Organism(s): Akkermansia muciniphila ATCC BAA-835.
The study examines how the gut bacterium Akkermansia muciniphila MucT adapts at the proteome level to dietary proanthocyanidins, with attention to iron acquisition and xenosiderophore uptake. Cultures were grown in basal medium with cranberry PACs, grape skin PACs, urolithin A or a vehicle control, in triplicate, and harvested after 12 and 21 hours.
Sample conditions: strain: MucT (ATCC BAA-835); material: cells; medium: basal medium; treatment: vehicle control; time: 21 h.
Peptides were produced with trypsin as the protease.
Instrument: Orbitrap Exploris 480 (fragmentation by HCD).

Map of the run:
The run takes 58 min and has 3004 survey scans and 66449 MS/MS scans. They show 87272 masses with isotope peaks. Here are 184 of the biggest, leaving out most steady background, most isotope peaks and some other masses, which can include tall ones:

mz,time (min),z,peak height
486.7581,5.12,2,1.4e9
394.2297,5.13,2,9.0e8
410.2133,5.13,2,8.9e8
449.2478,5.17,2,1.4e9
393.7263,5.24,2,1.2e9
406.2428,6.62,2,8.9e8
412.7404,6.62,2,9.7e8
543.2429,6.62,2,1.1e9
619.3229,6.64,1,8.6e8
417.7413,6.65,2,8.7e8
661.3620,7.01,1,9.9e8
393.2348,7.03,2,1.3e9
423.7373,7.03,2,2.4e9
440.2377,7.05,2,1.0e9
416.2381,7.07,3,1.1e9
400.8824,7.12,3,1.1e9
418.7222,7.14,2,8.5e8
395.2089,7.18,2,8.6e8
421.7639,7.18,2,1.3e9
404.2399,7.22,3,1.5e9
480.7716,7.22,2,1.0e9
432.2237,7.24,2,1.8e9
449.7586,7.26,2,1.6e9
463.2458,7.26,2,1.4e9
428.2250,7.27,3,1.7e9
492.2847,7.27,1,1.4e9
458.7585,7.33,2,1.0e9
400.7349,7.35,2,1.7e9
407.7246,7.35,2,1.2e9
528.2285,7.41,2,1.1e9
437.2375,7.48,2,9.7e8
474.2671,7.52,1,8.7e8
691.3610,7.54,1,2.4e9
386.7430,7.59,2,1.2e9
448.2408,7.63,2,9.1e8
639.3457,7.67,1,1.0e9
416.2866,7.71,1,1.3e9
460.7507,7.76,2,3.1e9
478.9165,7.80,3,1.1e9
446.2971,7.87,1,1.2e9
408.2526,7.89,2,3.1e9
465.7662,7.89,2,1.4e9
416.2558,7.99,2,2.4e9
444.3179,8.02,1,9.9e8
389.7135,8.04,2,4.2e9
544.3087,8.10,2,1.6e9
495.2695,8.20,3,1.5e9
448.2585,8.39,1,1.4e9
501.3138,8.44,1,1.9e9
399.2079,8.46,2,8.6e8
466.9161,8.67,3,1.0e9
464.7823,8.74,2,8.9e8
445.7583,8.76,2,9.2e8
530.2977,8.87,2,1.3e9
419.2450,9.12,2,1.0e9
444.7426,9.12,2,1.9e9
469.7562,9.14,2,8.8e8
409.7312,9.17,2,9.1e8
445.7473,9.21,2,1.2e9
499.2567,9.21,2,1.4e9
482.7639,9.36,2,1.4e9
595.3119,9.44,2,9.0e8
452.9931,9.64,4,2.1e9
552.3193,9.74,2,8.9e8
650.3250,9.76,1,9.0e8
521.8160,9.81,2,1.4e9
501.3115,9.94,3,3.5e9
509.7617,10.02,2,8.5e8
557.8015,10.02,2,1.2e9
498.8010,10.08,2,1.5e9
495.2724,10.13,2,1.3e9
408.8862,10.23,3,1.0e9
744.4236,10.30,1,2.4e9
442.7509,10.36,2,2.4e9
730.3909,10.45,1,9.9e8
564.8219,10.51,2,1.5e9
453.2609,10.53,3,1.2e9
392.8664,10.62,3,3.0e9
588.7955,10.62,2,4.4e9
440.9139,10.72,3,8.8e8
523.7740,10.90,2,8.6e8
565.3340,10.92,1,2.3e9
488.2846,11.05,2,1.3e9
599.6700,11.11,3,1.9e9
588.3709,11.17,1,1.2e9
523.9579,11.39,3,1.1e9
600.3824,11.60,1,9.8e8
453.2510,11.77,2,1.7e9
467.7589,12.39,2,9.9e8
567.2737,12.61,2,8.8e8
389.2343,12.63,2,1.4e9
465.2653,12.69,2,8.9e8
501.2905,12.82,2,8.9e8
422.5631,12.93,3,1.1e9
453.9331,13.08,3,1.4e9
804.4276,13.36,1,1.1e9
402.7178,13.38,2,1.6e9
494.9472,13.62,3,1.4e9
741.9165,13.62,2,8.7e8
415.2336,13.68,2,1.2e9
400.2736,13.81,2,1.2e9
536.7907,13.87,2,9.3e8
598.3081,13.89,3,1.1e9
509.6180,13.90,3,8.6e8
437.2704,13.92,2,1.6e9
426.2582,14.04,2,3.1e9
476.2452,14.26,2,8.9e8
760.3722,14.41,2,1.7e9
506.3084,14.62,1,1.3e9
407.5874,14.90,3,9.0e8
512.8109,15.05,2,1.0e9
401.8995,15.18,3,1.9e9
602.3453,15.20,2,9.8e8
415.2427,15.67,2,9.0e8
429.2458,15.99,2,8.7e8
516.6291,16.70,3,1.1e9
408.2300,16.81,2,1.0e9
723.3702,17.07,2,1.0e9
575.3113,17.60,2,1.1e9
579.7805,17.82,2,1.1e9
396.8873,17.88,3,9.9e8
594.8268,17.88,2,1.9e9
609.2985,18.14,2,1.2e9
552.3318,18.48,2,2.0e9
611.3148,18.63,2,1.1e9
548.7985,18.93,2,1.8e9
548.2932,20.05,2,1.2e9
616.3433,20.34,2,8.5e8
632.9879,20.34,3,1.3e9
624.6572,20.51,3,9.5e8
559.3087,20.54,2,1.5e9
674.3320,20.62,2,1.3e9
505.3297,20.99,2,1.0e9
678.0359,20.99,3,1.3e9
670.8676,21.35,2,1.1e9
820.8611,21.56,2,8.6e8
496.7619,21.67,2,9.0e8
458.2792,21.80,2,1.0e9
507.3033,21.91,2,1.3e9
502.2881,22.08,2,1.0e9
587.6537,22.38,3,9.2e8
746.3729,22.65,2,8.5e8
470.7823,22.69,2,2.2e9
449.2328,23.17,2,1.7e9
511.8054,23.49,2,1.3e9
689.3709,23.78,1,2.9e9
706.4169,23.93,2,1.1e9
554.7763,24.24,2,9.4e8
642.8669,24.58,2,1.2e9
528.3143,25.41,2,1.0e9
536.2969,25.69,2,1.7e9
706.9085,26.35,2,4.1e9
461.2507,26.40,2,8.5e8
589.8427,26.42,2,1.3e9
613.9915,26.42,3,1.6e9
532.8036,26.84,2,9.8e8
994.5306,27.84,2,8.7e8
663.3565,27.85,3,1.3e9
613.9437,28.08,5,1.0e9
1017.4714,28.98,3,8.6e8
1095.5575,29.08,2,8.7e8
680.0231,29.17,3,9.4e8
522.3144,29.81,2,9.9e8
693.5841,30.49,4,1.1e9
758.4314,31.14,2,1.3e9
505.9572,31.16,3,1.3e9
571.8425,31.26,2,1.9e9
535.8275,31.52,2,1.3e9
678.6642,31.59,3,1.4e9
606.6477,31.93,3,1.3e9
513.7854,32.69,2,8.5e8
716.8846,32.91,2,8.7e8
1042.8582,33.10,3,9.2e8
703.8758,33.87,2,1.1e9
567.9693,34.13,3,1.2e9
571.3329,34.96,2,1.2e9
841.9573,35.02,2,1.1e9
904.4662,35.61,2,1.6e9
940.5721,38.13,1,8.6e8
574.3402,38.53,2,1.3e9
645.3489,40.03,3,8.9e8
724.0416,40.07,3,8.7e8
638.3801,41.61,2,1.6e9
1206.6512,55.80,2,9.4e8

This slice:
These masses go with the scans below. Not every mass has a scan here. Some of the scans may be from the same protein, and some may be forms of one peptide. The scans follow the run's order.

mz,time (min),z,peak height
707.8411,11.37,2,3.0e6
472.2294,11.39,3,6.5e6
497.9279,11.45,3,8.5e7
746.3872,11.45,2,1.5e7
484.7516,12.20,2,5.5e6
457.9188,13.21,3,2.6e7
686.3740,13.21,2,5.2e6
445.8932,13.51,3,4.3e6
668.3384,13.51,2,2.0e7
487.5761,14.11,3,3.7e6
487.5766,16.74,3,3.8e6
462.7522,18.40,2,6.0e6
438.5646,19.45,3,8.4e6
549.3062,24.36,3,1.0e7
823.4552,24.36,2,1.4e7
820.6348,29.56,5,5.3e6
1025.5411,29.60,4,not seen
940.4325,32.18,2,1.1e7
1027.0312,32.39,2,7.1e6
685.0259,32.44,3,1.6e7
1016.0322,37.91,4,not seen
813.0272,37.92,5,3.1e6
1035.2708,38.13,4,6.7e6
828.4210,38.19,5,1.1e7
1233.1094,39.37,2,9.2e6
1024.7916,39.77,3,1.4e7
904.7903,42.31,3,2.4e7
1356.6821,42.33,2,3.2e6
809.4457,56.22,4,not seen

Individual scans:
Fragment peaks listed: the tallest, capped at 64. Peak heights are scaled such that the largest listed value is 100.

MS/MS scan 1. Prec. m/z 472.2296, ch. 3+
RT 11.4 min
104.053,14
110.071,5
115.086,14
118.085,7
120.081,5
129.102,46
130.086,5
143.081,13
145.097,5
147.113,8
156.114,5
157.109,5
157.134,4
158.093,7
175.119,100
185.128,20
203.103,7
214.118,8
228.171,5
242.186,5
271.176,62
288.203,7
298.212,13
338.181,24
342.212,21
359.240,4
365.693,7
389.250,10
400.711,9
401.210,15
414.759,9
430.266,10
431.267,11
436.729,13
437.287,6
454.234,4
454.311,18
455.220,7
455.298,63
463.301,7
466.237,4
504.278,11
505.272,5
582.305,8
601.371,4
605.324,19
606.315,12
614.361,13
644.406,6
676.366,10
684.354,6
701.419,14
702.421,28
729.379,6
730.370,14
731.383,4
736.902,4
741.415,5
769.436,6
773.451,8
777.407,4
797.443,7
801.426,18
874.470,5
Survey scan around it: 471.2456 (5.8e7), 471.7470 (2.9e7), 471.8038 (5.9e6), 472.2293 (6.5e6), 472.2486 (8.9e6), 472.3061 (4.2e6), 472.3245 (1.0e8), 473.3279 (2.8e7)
Likeliest peptide: MNAHSPTATDTLR
Estimated probability: 99%
Also possible: none in contention
Peak assignments:
175.119 → y1
288.203 → y2
389.250 → y3
504.278 → y4
605.324 → y5
676.366 → y6
777.407 → y7
874.470 → y8
157.109 → y1-18
158.093 → y1-17
271.176 → y2-17
104.053 → Imm-M
110.071 → Imm-H

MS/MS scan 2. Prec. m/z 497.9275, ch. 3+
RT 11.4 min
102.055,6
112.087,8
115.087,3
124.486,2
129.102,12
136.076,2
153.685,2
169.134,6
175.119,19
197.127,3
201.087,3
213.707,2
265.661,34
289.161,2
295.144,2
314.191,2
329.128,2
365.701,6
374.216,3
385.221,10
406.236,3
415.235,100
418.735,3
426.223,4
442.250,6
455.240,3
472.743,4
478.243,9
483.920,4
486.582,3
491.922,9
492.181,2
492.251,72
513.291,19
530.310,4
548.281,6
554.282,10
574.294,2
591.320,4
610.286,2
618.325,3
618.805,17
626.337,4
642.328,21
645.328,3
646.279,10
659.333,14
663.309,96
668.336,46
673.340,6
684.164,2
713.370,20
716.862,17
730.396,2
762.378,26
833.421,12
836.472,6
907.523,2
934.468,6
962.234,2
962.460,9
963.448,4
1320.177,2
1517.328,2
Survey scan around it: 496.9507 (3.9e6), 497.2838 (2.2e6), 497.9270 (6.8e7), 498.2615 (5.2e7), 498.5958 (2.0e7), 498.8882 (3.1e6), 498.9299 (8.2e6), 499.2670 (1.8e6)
Likeliest peptide: RVEYDVAEAQRR
Estimated probability: 99%
Also possible: none in contention
Peak assignments:
175.119 → y1
530.310 → y4
265.661 → y4^2
730.396 → y6
365.701 → y6^2
415.235 → y7^2
472.743 → y8^2
554.282 → y9^2
618.805 → y10^2
668.336 → y11^2
385.221 → b3
548.281 → b4
663.309 → b5
762.378 → b6
833.421 → b7
962.460 → b8
659.333 → b11^2
314.191 → y2-17
442.250 → y3-17
513.291 → y4-17
642.328 → y5-17
713.370 → y6-17
406.236 → y7-18^2
610.286 → y10-17^2
646.279 → b5-17
934.468 → a8
491.922 → p-18^3
492.251 → p-17^3
201.087 → AE internal
102.055 → Imm-E
112.087 → Imm-R-17
136.076 → Imm-Y

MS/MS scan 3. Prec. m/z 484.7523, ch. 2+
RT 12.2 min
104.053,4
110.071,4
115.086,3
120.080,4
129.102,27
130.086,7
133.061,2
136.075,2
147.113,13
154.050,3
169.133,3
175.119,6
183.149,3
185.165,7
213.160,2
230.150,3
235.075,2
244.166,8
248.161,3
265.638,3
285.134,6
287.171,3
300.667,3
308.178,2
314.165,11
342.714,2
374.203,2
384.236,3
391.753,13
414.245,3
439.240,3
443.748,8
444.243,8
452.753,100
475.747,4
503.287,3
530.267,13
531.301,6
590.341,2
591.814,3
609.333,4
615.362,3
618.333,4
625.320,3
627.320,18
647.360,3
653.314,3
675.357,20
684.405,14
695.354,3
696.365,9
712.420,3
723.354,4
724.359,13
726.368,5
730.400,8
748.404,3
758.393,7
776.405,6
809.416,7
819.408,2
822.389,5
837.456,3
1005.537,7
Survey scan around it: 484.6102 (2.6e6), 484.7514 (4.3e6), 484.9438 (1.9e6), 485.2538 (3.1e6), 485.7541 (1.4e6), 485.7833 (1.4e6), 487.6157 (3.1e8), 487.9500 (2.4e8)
Likeliest peptide: RGGLFSGM[+15.9949]K
Estimated probability: 99%
Also possible: none in contention
Peak assignments:
147.113 → y1
384.236 → b4
531.301 → b5
618.333 → b6
675.357 → b7
822.389 → b8
129.102 → y1-18
130.086 → y1-17
230.150 → y2-64
287.171 → y3-64
374.203 → y4-64
300.667 → b6-18^2
758.393 → b8-64
590.341 → a6
647.360 → a7
452.753 → p-64^2
475.747 → p-18^2
104.053 → Imm-M
120.080 → Imm-F
Likely also present: MKNKIPIPPNGSR, 3+, precursor 484.61. Ions: y1 175.119, y5 530.267, b5 615.362, y6 627.320, b6 712.420, y8 837.456

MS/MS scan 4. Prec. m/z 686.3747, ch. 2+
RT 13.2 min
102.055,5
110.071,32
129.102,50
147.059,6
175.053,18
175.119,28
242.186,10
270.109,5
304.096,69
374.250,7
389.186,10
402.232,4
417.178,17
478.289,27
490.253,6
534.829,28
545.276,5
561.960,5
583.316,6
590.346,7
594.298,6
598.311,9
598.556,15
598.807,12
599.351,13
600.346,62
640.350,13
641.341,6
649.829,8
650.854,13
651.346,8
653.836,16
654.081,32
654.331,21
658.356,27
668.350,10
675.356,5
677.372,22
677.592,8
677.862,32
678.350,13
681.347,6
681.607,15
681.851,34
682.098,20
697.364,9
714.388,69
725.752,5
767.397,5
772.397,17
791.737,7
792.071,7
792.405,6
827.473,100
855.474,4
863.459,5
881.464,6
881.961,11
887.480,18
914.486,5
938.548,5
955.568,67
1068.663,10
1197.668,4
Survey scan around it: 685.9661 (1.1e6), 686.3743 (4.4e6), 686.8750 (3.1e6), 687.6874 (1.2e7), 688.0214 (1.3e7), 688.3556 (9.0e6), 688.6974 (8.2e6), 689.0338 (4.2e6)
Likeliest peptide: ACEIKLNPEAKR
Estimated probability: 99%
Also possible: none in contention
Peak assignments:
175.119 → y1
374.250 → y3
600.346 → y5
714.388 → y6
827.473 → y7
955.568 → y8
478.289 → y8^2
534.829 → y9^2
599.351 → y10^2
650.854 → y11^2
175.053 → b2
304.096 → b3
417.178 → b4
545.276 → b5
658.356 → b6
772.397 → b7
583.316 → y5-17
697.364 → y6-17
938.548 → y8-17
590.346 → y10-18^2
640.350 → b6-18
147.059 → a2
389.186 → a4
677.372 → p-18^2
677.862 → p-17^2
242.186 → IK internal
102.055 → Imm-E

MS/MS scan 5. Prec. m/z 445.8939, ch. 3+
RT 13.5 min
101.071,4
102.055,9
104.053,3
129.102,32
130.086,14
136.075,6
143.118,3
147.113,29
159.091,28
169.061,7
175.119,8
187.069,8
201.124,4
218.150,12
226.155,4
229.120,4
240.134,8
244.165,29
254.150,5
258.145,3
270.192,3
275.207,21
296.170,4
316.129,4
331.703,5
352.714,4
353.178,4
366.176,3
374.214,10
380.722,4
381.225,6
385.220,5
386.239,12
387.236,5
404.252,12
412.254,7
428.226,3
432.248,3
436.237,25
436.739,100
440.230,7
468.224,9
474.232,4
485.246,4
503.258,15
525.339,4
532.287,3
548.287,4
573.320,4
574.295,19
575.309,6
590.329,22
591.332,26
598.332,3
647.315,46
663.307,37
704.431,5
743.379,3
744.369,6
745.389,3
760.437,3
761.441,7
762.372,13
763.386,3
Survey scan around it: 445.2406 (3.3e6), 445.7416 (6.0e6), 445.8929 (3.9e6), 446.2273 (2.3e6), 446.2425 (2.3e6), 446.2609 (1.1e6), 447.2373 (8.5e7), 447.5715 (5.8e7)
Compared with scan 2, the neutral mass is about 156.10 Da lighter. Shared peaks include that scan's b3, b4, b5, b6 and y1. Moved by the same mass: that scan's y4 to 374.214 (y3 here), y6 to 574.295 (y5 here).
Likeliest peptide: RVEYDVAEAQR
Estimated probability: 99%
Also possible: none in contention
Peak assignments:
175.119 → y1
374.214 → y3
503.258 → y4
574.295 → y5
385.220 → b3
548.287 → b4
663.307 → b5
762.372 → b6
485.246 → y4-18
744.369 → b6-18
101.071 → Imm-Q
102.055 → Imm-E
136.075 → Imm-Y

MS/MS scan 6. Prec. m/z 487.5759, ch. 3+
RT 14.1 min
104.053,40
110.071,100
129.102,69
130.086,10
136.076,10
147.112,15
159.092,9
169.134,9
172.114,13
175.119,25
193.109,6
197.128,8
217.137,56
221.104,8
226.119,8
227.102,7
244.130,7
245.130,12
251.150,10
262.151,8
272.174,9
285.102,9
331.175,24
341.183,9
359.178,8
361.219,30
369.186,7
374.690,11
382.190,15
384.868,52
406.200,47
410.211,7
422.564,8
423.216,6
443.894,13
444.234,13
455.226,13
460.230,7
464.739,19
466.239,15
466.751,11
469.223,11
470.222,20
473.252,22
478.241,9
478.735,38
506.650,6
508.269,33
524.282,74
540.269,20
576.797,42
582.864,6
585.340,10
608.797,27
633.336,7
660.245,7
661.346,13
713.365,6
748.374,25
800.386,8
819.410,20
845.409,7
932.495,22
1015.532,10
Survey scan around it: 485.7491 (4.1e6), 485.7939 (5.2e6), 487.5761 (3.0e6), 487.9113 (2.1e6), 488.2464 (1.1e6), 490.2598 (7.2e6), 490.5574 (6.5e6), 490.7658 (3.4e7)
Likeliest peptide: MLHM[+15.9949]LASHYVSR
Estimated probability: 99%
Also possible: none in contention
Peak assignments:
175.119 → y1
262.151 → y2
361.219 → y3
524.282 → y4
661.346 → y5
331.175 → y5^2
748.374 → y6
374.690 → y6^2
819.410 → y7
410.211 → y7^2
932.495 → y8
466.751 → y8^2
540.269 → y9^2
608.797 → y10^2
406.200 → y10^3
443.894 → y11^3
245.130 → b2
382.190 → b3
800.386 → b7
469.223 → b8^2
1015.532 → y9-64
508.269 → y9-64^2
576.797 → y10-64^2
217.137 → a2
251.150 → LH internal
285.102 → HM[+15.9949] internal
104.053 → Imm-M
110.071 → Imm-H
136.076 → Imm-Y

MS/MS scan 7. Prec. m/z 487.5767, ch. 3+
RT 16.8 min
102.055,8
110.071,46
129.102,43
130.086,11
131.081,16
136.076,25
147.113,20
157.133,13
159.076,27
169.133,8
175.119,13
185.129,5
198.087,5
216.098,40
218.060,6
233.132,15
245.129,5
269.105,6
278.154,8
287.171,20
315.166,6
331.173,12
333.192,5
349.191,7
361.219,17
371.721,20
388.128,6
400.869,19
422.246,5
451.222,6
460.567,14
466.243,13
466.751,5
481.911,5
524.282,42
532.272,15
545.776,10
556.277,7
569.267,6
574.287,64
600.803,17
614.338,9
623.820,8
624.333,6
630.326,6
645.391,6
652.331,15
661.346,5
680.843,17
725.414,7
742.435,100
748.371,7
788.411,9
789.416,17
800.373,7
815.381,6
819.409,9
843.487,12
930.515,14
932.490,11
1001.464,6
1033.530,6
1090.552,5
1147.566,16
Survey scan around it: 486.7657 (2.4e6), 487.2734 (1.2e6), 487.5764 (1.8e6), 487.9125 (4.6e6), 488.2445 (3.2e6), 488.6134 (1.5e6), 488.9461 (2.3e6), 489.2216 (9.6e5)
Same precursor as scan 6, but 3 min later. A modification may sit on another residue here, which would move the fragments between the two sites. Recurring here: that scan's y3, y4, y5, y5^2, y6, y7, y8 and y8^2.
Likeliest peptide: M[+15.9949]LHMLASHYVSR
Estimated probability: 95%
Also possible: none in contention
Peak assignments:
175.119 → y1
361.219 → y3
524.282 → y4
661.346 → y5
331.173 → y5^2
748.371 → y6
819.409 → y7
932.490 → y8
466.751 → y8^2
532.272 → y9^2
600.803 → y10^2
400.869 → y10^3
800.373 → b7
245.129 → y2-17
233.132 → a2
466.243 → p-64^3
110.071 → Imm-H
136.076 → Imm-Y

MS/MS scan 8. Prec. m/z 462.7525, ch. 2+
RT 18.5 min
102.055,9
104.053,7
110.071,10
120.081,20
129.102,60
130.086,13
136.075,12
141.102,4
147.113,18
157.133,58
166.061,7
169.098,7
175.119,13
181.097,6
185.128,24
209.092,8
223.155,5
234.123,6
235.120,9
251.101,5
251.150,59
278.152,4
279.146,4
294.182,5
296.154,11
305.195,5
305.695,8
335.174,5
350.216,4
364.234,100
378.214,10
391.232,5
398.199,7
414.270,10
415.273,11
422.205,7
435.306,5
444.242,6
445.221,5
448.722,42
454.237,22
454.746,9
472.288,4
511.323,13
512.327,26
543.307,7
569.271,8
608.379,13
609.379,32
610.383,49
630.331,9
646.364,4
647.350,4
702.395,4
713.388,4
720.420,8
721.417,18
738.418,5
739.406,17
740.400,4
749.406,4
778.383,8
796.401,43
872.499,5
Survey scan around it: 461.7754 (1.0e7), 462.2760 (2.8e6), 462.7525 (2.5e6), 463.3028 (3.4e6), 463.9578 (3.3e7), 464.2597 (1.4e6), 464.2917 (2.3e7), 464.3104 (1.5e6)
Likeliest peptide: KGGLFSGMK
Estimated probability: 99%
Also possible: none in contention
Peak assignments:
147.113 → y1
278.152 → y2
335.174 → y3
422.205 → y4
569.271 → y5
796.401 → y8
647.350 → b7
778.383 → b8
129.102 → y1-18
130.086 → y1-17
169.098 → b2-17
454.237 → p-17^2
104.053 → Imm-M
120.081 → Imm-F

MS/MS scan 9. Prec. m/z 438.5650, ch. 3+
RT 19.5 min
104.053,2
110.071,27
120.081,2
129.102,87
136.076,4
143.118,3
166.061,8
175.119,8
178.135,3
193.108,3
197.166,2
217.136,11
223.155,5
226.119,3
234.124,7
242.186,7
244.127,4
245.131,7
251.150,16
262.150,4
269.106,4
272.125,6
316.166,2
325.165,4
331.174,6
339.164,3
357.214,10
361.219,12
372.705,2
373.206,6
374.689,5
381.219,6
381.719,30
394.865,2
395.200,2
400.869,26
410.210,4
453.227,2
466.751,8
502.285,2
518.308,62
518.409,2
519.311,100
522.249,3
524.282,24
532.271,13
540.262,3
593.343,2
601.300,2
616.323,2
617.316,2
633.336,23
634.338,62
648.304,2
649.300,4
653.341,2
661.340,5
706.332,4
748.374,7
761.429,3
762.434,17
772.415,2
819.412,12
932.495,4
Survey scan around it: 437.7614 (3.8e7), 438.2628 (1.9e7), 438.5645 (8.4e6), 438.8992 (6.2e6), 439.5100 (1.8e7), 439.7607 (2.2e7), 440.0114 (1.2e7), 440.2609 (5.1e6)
Relative to scan 6, this peptide measures about 147.03 Da lighter. The peaks in common include that scan's y5, y5^2, y6, y6^2, y7, y7^2, y8 and y8^2. Shifted by that mass: scan 6's b7 to 653.341 (b6 here).
Likeliest peptide: LHMLASHYVSR
Estimated probability: 99%
Also possible: none in contention
Peak assignments:
175.119 → y1
262.150 → y2
361.219 → y3
524.282 → y4
661.340 → y5
331.174 → y5^2
748.374 → y6
374.689 → y6^2
819.412 → y7
410.210 → y7^2
932.495 → y8
466.751 → y8^2
532.271 → y9^2
400.869 → y10^3
251.150 → b2
653.341 → b6
223.155 → a2
316.166 → MLA internal
453.227 → HMLA internal
104.053 → Imm-M
110.071 → Imm-H
136.076 → Imm-Y

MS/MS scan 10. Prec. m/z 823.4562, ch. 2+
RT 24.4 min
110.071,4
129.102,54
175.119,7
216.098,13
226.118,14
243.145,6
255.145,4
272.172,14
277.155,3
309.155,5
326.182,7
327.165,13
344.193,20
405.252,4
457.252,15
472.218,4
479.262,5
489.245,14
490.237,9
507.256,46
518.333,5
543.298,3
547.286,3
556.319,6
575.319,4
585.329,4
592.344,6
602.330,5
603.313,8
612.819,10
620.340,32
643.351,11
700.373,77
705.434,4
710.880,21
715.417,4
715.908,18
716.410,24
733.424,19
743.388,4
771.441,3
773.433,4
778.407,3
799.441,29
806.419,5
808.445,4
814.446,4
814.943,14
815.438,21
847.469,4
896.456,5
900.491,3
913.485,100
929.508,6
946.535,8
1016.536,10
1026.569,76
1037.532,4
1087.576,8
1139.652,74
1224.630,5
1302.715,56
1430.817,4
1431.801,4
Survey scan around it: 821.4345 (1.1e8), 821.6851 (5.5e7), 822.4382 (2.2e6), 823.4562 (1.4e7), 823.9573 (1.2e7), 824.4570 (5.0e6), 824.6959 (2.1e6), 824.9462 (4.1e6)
Likeliest peptide: TNKYLINVGSVGQPR
Estimated probability: 99%
Also possible: none in contention
Peak assignments:
175.119 → y1
272.172 → y2
457.252 → y4
556.319 → y5
643.351 → y6
700.373 → y7
799.441 → y8
913.485 → y9
1026.569 → y10
1139.652 → y11
1302.715 → y12
1430.817 → y13
715.908 → y13^2
216.098 → b2
344.193 → b3
507.256 → b4
620.340 → b5
733.424 → b6
847.469 → b7
946.535 → b8
255.145 → y2-17
896.456 → y9-17
326.182 → b3-18
327.165 → b3-17
489.245 → b4-18
602.330 → b5-18
603.313 → b5-17
715.417 → b6-18
929.508 → b8-17
479.262 → a4
592.344 → a5
705.434 → a6
814.446 → p-18^2
814.943 → p-17^2
226.118 → QP internal
243.145 → NK internal
277.155 → YL internal
405.252 → KYL internal
518.333 → KYLI internal
716.410 → y13^2 isotope
815.438 → p-17^2 isotope

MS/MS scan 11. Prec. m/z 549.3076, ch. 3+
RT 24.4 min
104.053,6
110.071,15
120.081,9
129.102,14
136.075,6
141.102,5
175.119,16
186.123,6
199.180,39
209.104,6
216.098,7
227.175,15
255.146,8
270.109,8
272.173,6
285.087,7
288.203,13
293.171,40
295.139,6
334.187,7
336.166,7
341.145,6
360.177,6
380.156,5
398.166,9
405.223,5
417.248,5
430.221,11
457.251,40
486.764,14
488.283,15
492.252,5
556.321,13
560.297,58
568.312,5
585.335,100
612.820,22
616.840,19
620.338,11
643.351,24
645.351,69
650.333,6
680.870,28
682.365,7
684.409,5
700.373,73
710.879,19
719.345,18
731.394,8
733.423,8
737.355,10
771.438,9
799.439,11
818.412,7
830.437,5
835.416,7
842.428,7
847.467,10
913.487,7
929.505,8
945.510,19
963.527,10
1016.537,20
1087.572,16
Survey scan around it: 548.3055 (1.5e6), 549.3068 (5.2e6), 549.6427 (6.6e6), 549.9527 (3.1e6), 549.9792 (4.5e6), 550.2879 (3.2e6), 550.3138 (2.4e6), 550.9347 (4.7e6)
Same neutral mass as scan 10, in a different charge state and at about the same time. The peaks in common include scan 10's y1, y2, y4, y5, y6, y7, y8 and y9.
Likeliest peptide: TNKYLINVGSVGQPR
Estimated probability: 99%
Also possible: none in contention
Peak assignments:
175.119 → y1
272.173 → y2
457.251 → y4
556.321 → y5
643.351 → y6
700.373 → y7
799.439 → y8
913.487 → y9
216.098 → b2
620.338 → b5
733.423 → b6
847.467 → b7
255.146 → y2-17
682.365 → y7-18
830.437 → b7-17
929.505 → b8-17
136.075 → Imm-Y

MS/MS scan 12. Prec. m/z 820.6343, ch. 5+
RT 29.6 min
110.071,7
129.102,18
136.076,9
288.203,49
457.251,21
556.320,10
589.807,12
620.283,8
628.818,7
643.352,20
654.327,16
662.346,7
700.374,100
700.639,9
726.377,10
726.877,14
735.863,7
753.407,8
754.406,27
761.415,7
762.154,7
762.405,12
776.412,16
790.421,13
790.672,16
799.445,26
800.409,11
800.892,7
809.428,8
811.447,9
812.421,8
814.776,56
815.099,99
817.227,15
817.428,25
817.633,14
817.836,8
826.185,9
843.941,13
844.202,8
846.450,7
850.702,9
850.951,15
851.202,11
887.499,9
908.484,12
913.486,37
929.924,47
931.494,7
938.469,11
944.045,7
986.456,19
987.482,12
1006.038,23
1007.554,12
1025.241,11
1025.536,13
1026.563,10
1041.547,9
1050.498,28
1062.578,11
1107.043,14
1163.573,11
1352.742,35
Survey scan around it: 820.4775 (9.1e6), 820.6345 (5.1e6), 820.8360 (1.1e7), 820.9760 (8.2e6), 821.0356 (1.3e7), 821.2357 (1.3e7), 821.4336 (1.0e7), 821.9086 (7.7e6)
Relative to scan 11, the neutral mass is about 2453.23 Da heavier. The peaks in common include that scan's y4, y5, y6, y7, y8 and y9.
Likeliest peptide: TFIRHEGSIHEYESGDIQLLKTNKYLINVGSVGQPR
Estimated probability: 90%
Also possible: none in contention
Peak assignments:
457.251 → y4
556.320 → y5
643.352 → y6
700.374 → y7
799.445 → y8
913.486 → y9
1026.563 → y10
887.499 → y16^2
944.045 → y17^2
931.494 → y25^3
1041.547 → b9
589.807 → b10^2
654.327 → b11^2
735.863 → b12^2
929.924 → b16^2
620.283 → b16^3
986.456 → b17^2
1050.498 → b18^2
1107.043 → b19^2
1163.573 → b20^2
817.227 → p-17^5
1025.536 → p^4
110.071 → Imm-H
136.076 → Imm-Y
817.428 → p-17^5 isotope
817.633 → p-17^5 2nd isotope
817.836 → p-17^5 3rd isotope

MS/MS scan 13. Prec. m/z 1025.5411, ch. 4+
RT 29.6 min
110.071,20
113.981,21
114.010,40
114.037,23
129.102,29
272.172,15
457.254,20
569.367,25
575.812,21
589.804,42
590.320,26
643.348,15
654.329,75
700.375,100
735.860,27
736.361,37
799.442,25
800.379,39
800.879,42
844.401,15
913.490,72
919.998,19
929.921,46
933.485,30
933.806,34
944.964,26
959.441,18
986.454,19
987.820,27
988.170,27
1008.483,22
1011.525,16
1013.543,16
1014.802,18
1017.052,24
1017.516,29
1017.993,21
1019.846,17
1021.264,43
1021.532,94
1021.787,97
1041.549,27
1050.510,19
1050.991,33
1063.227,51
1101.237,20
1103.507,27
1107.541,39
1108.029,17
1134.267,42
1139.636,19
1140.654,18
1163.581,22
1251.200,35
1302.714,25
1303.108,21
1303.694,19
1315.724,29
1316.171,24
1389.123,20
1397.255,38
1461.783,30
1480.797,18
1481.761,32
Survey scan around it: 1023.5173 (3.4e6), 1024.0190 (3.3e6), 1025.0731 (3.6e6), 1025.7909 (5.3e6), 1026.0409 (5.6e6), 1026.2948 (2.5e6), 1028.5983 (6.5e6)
Same neutral mass as scan 12, in a different charge state and at about the same time. Recurring here: that scan's b16^2, b17^2, b20^2, y4, y6, y7, y8 and y9.
Likeliest peptide: TFIRHEGSIHEYESGDIQLLKTNKYLINVGSVGQPR
Estimated probability: 90%
Also possible: none in contention
Peak assignments:
272.172 → y2
457.254 → y4
643.348 → y6
700.375 → y7
799.442 → y8
913.490 → y9
1302.714 → y12
1041.549 → b9
589.804 → b10^2
654.329 → b11^2
735.860 → b12^2
800.379 → b13^2
929.921 → b16^2
986.454 → b17^2
1163.581 → b20^2
110.071 → Imm-H
736.361 → b12^2 isotope
800.879 → b13^2 isotope

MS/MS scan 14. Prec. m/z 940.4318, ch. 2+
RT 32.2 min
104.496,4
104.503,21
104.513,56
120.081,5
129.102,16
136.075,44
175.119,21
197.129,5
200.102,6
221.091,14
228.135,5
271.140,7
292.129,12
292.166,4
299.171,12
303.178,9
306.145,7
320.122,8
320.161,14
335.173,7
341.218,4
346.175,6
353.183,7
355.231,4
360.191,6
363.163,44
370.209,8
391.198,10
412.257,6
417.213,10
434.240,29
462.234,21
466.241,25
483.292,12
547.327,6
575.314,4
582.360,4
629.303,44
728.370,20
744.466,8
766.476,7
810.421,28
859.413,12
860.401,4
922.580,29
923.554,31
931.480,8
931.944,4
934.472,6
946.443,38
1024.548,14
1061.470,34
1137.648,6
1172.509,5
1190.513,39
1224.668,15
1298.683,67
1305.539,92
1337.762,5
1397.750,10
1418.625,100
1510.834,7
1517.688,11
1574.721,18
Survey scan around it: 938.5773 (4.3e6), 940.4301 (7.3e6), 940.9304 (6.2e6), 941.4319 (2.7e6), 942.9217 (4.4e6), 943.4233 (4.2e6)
Likeliest peptide: AAYGVLDEDSMVYYQR
Estimated probability: 99%
Also possible: none in contention
Peak assignments:
175.119 → y1
303.178 → y2
466.241 → y3
629.303 → y4
728.370 → y5
859.413 → y6
946.443 → y7
1061.470 → y8
1190.513 → y9
1305.539 → y10
1418.625 → y11
1517.688 → y12
1574.721 → y13
306.145 → b3
363.163 → b4
462.234 → b5
575.314 → b6
1172.509 → y9-18
335.173 → a4
434.240 → a5
547.327 → a6
221.091 → YG internal
292.129 → YQ internal
320.161 → YGV internal
391.198 → AYGV internal
136.075 → Imm-Y

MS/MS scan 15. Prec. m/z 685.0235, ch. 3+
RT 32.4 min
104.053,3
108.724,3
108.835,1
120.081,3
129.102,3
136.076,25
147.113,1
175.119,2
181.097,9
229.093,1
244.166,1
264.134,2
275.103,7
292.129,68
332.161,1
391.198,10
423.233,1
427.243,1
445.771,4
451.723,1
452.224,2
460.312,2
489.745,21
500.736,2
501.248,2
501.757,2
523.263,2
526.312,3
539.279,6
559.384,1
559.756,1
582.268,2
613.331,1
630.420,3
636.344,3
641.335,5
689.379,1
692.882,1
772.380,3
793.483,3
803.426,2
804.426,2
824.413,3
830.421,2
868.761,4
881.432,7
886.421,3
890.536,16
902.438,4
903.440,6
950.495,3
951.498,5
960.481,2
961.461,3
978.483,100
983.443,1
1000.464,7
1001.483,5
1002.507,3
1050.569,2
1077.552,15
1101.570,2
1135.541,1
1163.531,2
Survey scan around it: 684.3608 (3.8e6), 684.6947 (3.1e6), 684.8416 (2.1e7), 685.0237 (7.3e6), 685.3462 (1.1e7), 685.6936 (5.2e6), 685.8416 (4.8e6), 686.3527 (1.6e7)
Likeliest peptide: ARQAVDMNNYPYAVSLLK
Estimated probability: 99%
Also possible: none in contention
Peak assignments:
147.113 → y1
460.312 → y4
559.384 → y5
630.420 → y6
793.483 → y7
890.536 → y8
445.771 → y8^2
427.243 → b4
526.312 → b5
641.335 → b6
772.380 → b7
886.421 → b8
1000.464 → b9
500.736 → b9^2
1163.531 → b10
582.268 → b10^2
129.102 → y1-18
983.443 → b9-17
332.161 → PYA internal
104.053 → Imm-M
136.076 → Imm-Y
Likely also present: YQVPGGMLSNFR, 2+, precursor 684.84. Ions: y1 175.119, b2 292.129, b3 391.198, y4 523.263, y5 636.344, y7 824.413, y8 881.432, y9 978.483, y10 1077.552

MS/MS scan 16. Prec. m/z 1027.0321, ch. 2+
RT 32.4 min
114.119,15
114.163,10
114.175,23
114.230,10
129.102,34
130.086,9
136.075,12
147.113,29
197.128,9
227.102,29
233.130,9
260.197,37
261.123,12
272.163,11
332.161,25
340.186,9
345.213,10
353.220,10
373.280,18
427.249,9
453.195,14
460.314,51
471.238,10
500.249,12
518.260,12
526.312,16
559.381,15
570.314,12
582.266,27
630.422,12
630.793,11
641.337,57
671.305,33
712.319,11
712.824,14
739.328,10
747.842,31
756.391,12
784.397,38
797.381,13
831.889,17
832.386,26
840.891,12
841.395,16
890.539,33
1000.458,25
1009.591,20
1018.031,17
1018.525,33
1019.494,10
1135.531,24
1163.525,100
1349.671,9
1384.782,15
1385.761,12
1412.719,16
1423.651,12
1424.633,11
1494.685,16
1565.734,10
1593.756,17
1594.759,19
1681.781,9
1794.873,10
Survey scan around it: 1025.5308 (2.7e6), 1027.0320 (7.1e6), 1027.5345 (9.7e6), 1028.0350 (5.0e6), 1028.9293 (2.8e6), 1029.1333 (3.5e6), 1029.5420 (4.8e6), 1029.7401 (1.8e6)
Same neutral mass as scan 15, in a different charge state and at about the same time. Recurring here: that scan's b9, b10, b10^2, y1, y4, y5, y6 and y8.
Likeliest peptide: ARQAVDMNNYPYAVSLLK
Estimated probability: 99%
Also possible: none in contention
Peak assignments:
147.113 → y1
260.197 → y2
373.280 → y3
460.314 → y4
559.381 → y5
630.422 → y6
890.539 → y8
1412.719 → y12
427.249 → b4
526.312 → b5
641.337 → b6
1000.458 → b9
1163.525 → b10
582.266 → b10^2
630.793 → b11^2
1423.651 → b12
712.319 → b12^2
1494.685 → b13
747.842 → b13^2
1593.756 → b14
797.381 → b14^2
840.891 → b15^2
129.102 → y1-18
130.086 → y1-17
739.328 → b13-17^2
831.889 → b15-18^2
832.386 → b15-17^2
1135.531 → a10
1018.031 → p-18^2
1018.525 → p-17^2
233.130 → YP-28 internal
261.123 → YP internal
332.161 → PYA internal
518.260 → PYAVS internal
136.075 → Imm-Y
712.824 → b12^2 isotope
841.395 → b15^2 isotope
1594.759 → b14 isotope

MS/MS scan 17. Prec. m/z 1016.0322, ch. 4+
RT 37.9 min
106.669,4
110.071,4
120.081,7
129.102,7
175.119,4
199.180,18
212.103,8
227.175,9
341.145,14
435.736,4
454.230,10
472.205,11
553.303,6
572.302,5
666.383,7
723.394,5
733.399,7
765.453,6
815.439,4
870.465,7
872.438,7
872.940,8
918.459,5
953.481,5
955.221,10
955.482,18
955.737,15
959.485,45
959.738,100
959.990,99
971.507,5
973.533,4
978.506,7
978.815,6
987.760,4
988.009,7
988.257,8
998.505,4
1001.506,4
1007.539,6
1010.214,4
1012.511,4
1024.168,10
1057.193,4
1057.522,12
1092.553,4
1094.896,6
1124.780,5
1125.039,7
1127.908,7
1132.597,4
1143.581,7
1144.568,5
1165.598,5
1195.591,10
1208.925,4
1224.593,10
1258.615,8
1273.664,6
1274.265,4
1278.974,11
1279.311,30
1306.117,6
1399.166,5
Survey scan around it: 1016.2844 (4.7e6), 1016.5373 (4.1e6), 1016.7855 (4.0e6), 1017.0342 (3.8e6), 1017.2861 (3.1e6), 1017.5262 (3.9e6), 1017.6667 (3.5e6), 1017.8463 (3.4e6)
Likeliest peptide: ILPNEIVLVHATQDKPNSWAYVTNVDTATHSINMLR
Estimated probability: 90%
Also possible: none in contention
Peak assignments:
175.119 → y1
733.399 → y6
870.465 → y7
435.736 → y7^2
971.507 → y8
1143.581 → y10
572.302 → y10^2
1258.615 → y11
953.481 → y17^2
1195.591 → y21^2
1024.168 → y27^3
1057.193 → y28^3
1094.896 → y29^3
1127.908 → y30^3
1165.598 → y31^3
1278.974 → y34^3
959.485 → y34^4
987.760 → y35^4
227.175 → b2
199.180 → a2
110.071 → Imm-H
959.738 → y34^4 isotope
959.990 → y34^4 2nd isotope
988.009 → y35^4 isotope
988.257 → y35^4 2nd isotope
1057.522 → y28^3 isotope
1279.311 → y34^3 isotope

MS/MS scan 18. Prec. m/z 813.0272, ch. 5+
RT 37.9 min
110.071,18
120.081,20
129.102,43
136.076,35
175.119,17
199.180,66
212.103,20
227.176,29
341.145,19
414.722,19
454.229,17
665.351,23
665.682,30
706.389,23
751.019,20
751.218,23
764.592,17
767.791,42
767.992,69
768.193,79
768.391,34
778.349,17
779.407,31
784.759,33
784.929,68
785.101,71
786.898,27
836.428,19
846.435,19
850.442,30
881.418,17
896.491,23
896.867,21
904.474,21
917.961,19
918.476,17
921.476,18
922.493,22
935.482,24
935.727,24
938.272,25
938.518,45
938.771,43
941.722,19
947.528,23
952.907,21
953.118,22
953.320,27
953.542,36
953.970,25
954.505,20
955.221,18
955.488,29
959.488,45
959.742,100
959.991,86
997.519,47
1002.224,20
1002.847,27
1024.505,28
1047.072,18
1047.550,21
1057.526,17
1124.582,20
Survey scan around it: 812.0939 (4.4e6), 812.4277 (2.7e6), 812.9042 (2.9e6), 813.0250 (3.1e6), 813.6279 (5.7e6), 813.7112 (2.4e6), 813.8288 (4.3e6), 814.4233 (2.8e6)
Likeliest peptide: ILPNEIVLVHATQDKPNSWAYVTNVDTATHSINMLR
Estimated probability: 60%
Also possible: none in contention
Peak assignments:
175.119 → y1
786.898 → y14^2
836.428 → y15^2
917.961 → y16^2
767.791 → y34^5
227.176 → b2
199.180 → a2
110.071 → Imm-H
136.076 → Imm-Y
767.992 → y34^5 isotope
768.193 → y34^5 2nd isotope
768.391 → y34^5 3rd isotope

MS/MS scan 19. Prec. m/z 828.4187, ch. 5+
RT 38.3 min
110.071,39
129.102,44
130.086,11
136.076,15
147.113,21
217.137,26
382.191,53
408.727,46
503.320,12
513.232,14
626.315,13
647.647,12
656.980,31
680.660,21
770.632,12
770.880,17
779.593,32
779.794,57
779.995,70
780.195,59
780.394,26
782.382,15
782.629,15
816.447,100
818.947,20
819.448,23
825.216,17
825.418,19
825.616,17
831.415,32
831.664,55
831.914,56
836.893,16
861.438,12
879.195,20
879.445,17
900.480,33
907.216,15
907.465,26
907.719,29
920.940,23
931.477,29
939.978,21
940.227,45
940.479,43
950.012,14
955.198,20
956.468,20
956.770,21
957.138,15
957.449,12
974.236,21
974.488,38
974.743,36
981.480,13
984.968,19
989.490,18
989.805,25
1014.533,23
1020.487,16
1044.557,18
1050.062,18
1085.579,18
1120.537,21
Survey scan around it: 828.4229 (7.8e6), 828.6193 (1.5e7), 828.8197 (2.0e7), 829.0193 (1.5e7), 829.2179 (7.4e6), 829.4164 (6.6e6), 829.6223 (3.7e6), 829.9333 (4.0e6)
Likeliest peptide: MLHMLASHYVSRDMPAQAAEVYHDLVKLDPTDSVAVK
Estimated probability: 99%
Also possible: none in contention
Peak assignments:
147.113 → y1
503.320 → y5
816.447 → y8
408.727 → y8^2
931.477 → y9
1044.557 → y10
818.947 → y15^2
900.480 → y16^2
950.012 → y17^2
1014.533 → y18^2
1050.062 → y19^2
1085.579 → y20^2
779.593 → y35^5
382.191 → b3
513.232 → b4
626.315 → b5
836.893 → b14^2
920.940 → b16^2
984.968 → b17^2
656.980 → b17^3
1020.487 → b18^2
680.660 → b18^3
1120.537 → b20^2
989.490 → b26^3
129.102 → y1-18
130.086 → y1-17
217.137 → a2
110.071 → Imm-H
136.076 → Imm-Y
779.794 → y35^5 isotope
779.995 → y35^5 2nd isotope
780.195 → y35^5 3rd isotope
819.448 → y15^2 isotope

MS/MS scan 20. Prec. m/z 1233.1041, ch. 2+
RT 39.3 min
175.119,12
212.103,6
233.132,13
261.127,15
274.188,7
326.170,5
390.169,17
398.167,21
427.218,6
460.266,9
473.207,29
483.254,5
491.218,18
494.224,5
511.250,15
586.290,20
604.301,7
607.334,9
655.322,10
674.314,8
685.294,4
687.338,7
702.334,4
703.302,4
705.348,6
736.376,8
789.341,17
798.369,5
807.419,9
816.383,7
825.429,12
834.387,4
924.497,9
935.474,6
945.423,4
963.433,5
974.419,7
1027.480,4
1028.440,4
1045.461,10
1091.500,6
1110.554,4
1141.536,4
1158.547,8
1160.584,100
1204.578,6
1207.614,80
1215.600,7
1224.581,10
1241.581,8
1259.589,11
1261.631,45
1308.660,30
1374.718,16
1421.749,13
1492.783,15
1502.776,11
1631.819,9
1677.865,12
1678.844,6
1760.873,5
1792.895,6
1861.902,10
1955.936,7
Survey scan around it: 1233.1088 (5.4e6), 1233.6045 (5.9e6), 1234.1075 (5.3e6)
Likeliest peptide: M[+15.9949]IETITEEQLTPQQAEFWVR
Estimated probability: 99%
Also possible: none in contention
Peak assignments:
175.119 → y1
274.188 → y2
460.266 → y3
607.334 → y4
736.376 → y5
807.419 → y6
935.474 → y7
1160.584 → y9
1261.631 → y10
1374.718 → y11
1502.776 → y12
1631.819 → y13
1760.873 → y14
1861.902 → y15
261.127 → b2
390.169 → b3
491.218 → b4
604.301 → b5
705.348 → b6
834.387 → b7
963.433 → b8
1091.500 → b9
1204.578 → b10
326.170 → b3-64
427.218 → b4-64
473.207 → b4-18
586.290 → b5-18
687.338 → b6-18
816.383 → b7-18
945.423 → b8-18
233.132 → a2
1224.581 → p-17^2

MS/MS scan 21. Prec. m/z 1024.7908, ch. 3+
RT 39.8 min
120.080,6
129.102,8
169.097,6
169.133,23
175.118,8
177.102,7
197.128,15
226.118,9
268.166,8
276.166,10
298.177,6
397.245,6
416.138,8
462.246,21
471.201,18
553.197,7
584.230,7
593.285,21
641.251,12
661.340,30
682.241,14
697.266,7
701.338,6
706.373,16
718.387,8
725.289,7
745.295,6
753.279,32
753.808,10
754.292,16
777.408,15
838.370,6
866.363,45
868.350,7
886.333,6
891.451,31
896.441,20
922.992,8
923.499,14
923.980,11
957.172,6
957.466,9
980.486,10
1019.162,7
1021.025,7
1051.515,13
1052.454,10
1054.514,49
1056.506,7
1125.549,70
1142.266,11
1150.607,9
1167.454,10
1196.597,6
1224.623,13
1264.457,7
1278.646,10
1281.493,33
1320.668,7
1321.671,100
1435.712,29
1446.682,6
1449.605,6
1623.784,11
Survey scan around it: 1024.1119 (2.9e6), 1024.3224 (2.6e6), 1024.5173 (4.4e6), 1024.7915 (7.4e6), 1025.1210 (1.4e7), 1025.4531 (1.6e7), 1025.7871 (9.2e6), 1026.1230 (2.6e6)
Likeliest peptide: GNHDEEAIGEDNPAGMNPVAYNALMWTR
Estimated probability: 99%
Also possible: none in contention
Peak assignments:
175.118 → y1
276.166 → y2
462.246 → y3
593.285 → y4
706.373 → y5
777.408 → y6
891.451 → y7
1054.514 → y8
1125.549 → y9
1224.623 → y10
1321.671 → y11
661.340 → y11^2
1435.712 → y12
1623.784 → y14
896.441 → y16^2
553.197 → b5
682.241 → b6
753.279 → b7
866.363 → b8
1167.454 → b11
584.230 → b11^2
1281.493 → b12
641.251 → b12^2
753.808 → b15^2
745.295 → b15-17^2
725.289 → a7
838.370 → a8
169.097 → PA internal
169.133 → PV-28 internal
197.128 → PV internal
226.118 → PAG internal
268.166 → PVA internal
416.138 → GEDN internal
471.201 → PAGMN internal

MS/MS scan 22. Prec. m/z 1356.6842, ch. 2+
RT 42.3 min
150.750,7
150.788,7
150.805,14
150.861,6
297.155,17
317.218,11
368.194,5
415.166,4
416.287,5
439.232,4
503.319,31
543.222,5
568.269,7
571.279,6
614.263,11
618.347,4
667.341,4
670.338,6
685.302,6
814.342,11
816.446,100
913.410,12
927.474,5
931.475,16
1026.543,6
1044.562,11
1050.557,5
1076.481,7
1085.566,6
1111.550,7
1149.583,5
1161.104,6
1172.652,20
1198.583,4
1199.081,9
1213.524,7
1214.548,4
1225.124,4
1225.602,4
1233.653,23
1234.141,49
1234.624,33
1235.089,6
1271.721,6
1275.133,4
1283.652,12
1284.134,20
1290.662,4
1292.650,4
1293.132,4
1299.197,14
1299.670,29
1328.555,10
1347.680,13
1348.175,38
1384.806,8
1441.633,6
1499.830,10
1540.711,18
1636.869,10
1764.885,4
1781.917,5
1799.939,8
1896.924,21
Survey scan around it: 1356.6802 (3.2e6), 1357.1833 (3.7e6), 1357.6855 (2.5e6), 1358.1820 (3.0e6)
Compared with scan 19, the neutral mass is about 1425.70 Da lighter. Recurring here: that scan's y5, y8, y9, y10 and y20^2.
Likeliest peptide: DMPAQAAEVYHDLVKLDPTDSVAVK
Estimated probability: 99%
Also possible: none in contention
Peak assignments:
317.218 → y3
416.287 → y4
503.319 → y5
618.347 → y6
816.446 → y8
931.475 → y9
1044.562 → y10
1172.652 → y11
1271.721 → y12
1384.806 → y13
1499.830 → y14
1636.869 → y15
1799.939 → y16
1085.566 → y20^2
1149.583 → y21^2
1233.653 → y23^2
415.166 → b4
543.222 → b5
614.263 → b6
685.302 → b7
814.342 → b8
913.410 → b9
1076.481 → b10
1213.524 → b11
1328.555 → b12
1441.633 → b13
1540.711 → b14
1781.917 → b16
1896.924 → b17
1198.583 → b22^2
1283.652 → b24^2
1026.543 → y10-18
1225.124 → y23-17^2
1290.662 → y24-17^2
1764.885 → b16-17
1225.602 → b23-17^2
1275.133 → b24-17^2
1347.680 → p-18^2
1348.175 → p-17^2
297.155 → PAQ internal
368.194 → PAQA internal
439.232 → PAQAA internal
568.269 → PAQAAE internal
1199.081 → b22^2 isotope

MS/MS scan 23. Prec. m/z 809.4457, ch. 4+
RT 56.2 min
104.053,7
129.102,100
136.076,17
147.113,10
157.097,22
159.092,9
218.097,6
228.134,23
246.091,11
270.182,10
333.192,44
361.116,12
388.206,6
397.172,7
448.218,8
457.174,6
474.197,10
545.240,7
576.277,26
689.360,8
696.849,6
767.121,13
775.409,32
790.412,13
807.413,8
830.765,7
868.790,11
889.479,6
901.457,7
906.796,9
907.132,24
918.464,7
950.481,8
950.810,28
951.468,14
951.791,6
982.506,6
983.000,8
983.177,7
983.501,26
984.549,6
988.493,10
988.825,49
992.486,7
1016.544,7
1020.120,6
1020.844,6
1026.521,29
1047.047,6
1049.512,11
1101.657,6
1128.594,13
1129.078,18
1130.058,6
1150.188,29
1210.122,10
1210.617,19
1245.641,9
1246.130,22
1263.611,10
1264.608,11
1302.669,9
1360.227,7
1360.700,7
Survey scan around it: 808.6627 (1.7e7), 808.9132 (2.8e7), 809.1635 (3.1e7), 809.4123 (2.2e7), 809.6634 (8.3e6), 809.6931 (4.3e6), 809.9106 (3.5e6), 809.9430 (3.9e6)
Likeliest peptide: QAVDMNNYPYAVSLLKALVKQLPGFLEGR
Estimated probability: 60%
Also possible: none in contention
Peak assignments:
775.409 → y7
388.206 → y7^2
1016.544 → y9
1020.120 → y19^2
1101.657 → y20^2
1150.188 → y21^2
767.121 → y21^3
545.240 → b5
397.172 → b4-17
104.053 → Imm-M
136.076 → Imm-Y
Likely also present: GVINMDLAYYKGMLTGLKDVMQTIGADWK, 4+, precursor 808.67. Ions: y1 147.113, b2 157.097, b3 270.182, y2 333.192, y3 448.218, y5 576.277, y6 689.360, y7 790.412, y8 918.464, y9 1049.512

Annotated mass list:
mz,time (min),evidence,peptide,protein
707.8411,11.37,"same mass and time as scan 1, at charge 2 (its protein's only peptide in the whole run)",MNAHSPTATDTLR,cysH (rests on one peptide)
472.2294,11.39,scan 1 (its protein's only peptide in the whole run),MNAHSPTATDTLR,cysH (rests on one peptide)
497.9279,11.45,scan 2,RVEYDVAEAQRR,Metallophosphoesterase (B2UN59)
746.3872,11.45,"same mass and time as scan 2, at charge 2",RVEYDVAEAQRR,Metallophosphoesterase (B2UN59)
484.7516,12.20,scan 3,RGGLFSGM[+15.9949]K,Tetratricopeptide repeat protein (B2UKZ2)
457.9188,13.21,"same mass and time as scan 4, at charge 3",ACEIKLNPEAKR,Tetratricopeptide repeat protein (B2UKZ2)
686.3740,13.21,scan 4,ACEIKLNPEAKR,Tetratricopeptide repeat protein (B2UKZ2)
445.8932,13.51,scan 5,RVEYDVAEAQR,Metallophosphoesterase (B2UN59)
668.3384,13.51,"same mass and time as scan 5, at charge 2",RVEYDVAEAQR,Metallophosphoesterase (B2UN59)
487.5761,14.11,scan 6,MLHM[+15.9949]LASHYVSR,Tetratricopeptide repeat protein (B2UKZ2)
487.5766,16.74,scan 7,M[+15.9949]LHMLASHYVSR,Tetratricopeptide repeat protein (B2UKZ2)
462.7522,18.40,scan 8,KGGLFSGMK,a variant or close relative of Tetratricopeptide repeat protein (B2UKZ2)
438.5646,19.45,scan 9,LHMLASHYVSR,Tetratricopeptide repeat protein (B2UKZ2)
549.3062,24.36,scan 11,TNKYLINVGSVGQPR,Metallophosphoesterase (B2UN59)
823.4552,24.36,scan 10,TNKYLINVGSVGQPR,Metallophosphoesterase (B2UN59)
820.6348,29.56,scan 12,TFIRHEGSIHEYESGDIQLLKTNKYLINVGSVGQPR,Metallophosphoesterase (B2UN59)
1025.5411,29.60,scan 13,TFIRHEGSIHEYESGDIQLLKTNKYLINVGSVGQPR,Metallophosphoesterase (B2UN59)
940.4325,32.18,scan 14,AAYGVLDEDSMVYYQR,Metallophosphoesterase (B2UN59)
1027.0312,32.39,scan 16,ARQAVDMNNYPYAVSLLK,Tetratricopeptide repeat protein (B2UKZ2)
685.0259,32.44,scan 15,ARQAVDMNNYPYAVSLLK,Tetratricopeptide repeat protein (B2UKZ2)
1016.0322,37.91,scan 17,ILPNEIVLVHATQDKPNSWAYVTNVDTATHSINMLR,Metallophosphoesterase (B2UN59)
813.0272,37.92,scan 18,ILPNEIVLVHATQDKPNSWAYVTNVDTATHSINMLR (uncertain),"Metallophosphoesterase (B2UN59), if the peptide is right"
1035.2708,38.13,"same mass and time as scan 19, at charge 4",MLHMLASHYVSRDMPAQAAEVYHDLVKLDPTDSVAVK,Tetratricopeptide repeat protein (B2UKZ2)
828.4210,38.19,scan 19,MLHMLASHYVSRDMPAQAAEVYHDLVKLDPTDSVAVK,Tetratricopeptide repeat protein (B2UKZ2)
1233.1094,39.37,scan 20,M[+15.9949]IETITEEQLTPQQAEFWVR,Tetratricopeptide repeat protein (B2UKZ2)
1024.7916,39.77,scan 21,GNHDEEAIGEDNPAGMNPVAYNALMWTR,Metallophosphoesterase (B2UN59)
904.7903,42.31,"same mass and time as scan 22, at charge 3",DMPAQAAEVYHDLVKLDPTDSVAVK,Tetratricopeptide repeat protein (B2UKZ2)
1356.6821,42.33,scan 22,DMPAQAAEVYHDLVKLDPTDSVAVK,Tetratricopeptide repeat protein (B2UKZ2)
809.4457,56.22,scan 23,QAVDMNNYPYAVSLLKALVKQLPGFLEGR (uncertain),"Tetratricopeptide repeat protein (B2UKZ2), if the peptide is right"

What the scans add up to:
- Scans 2, 5, 10, 11, 12, 13, 14, 17 and 21: 7 peptides of Metallophosphoesterase (Amuc_1856, B2UN59). These scans cover residues 69-96, 115-150, 166-201 and 207-234 of its 252 residues. Scan 18 may belong here too.
- Scans 3, 4, 6, 7, 8, 9, 15, 16, 19, 20 and 22: 9 peptides of Tetratricopeptide repeat protein (Amuc_1443, B2UKZ2) or of its close relatives. Scan 23 may belong here too.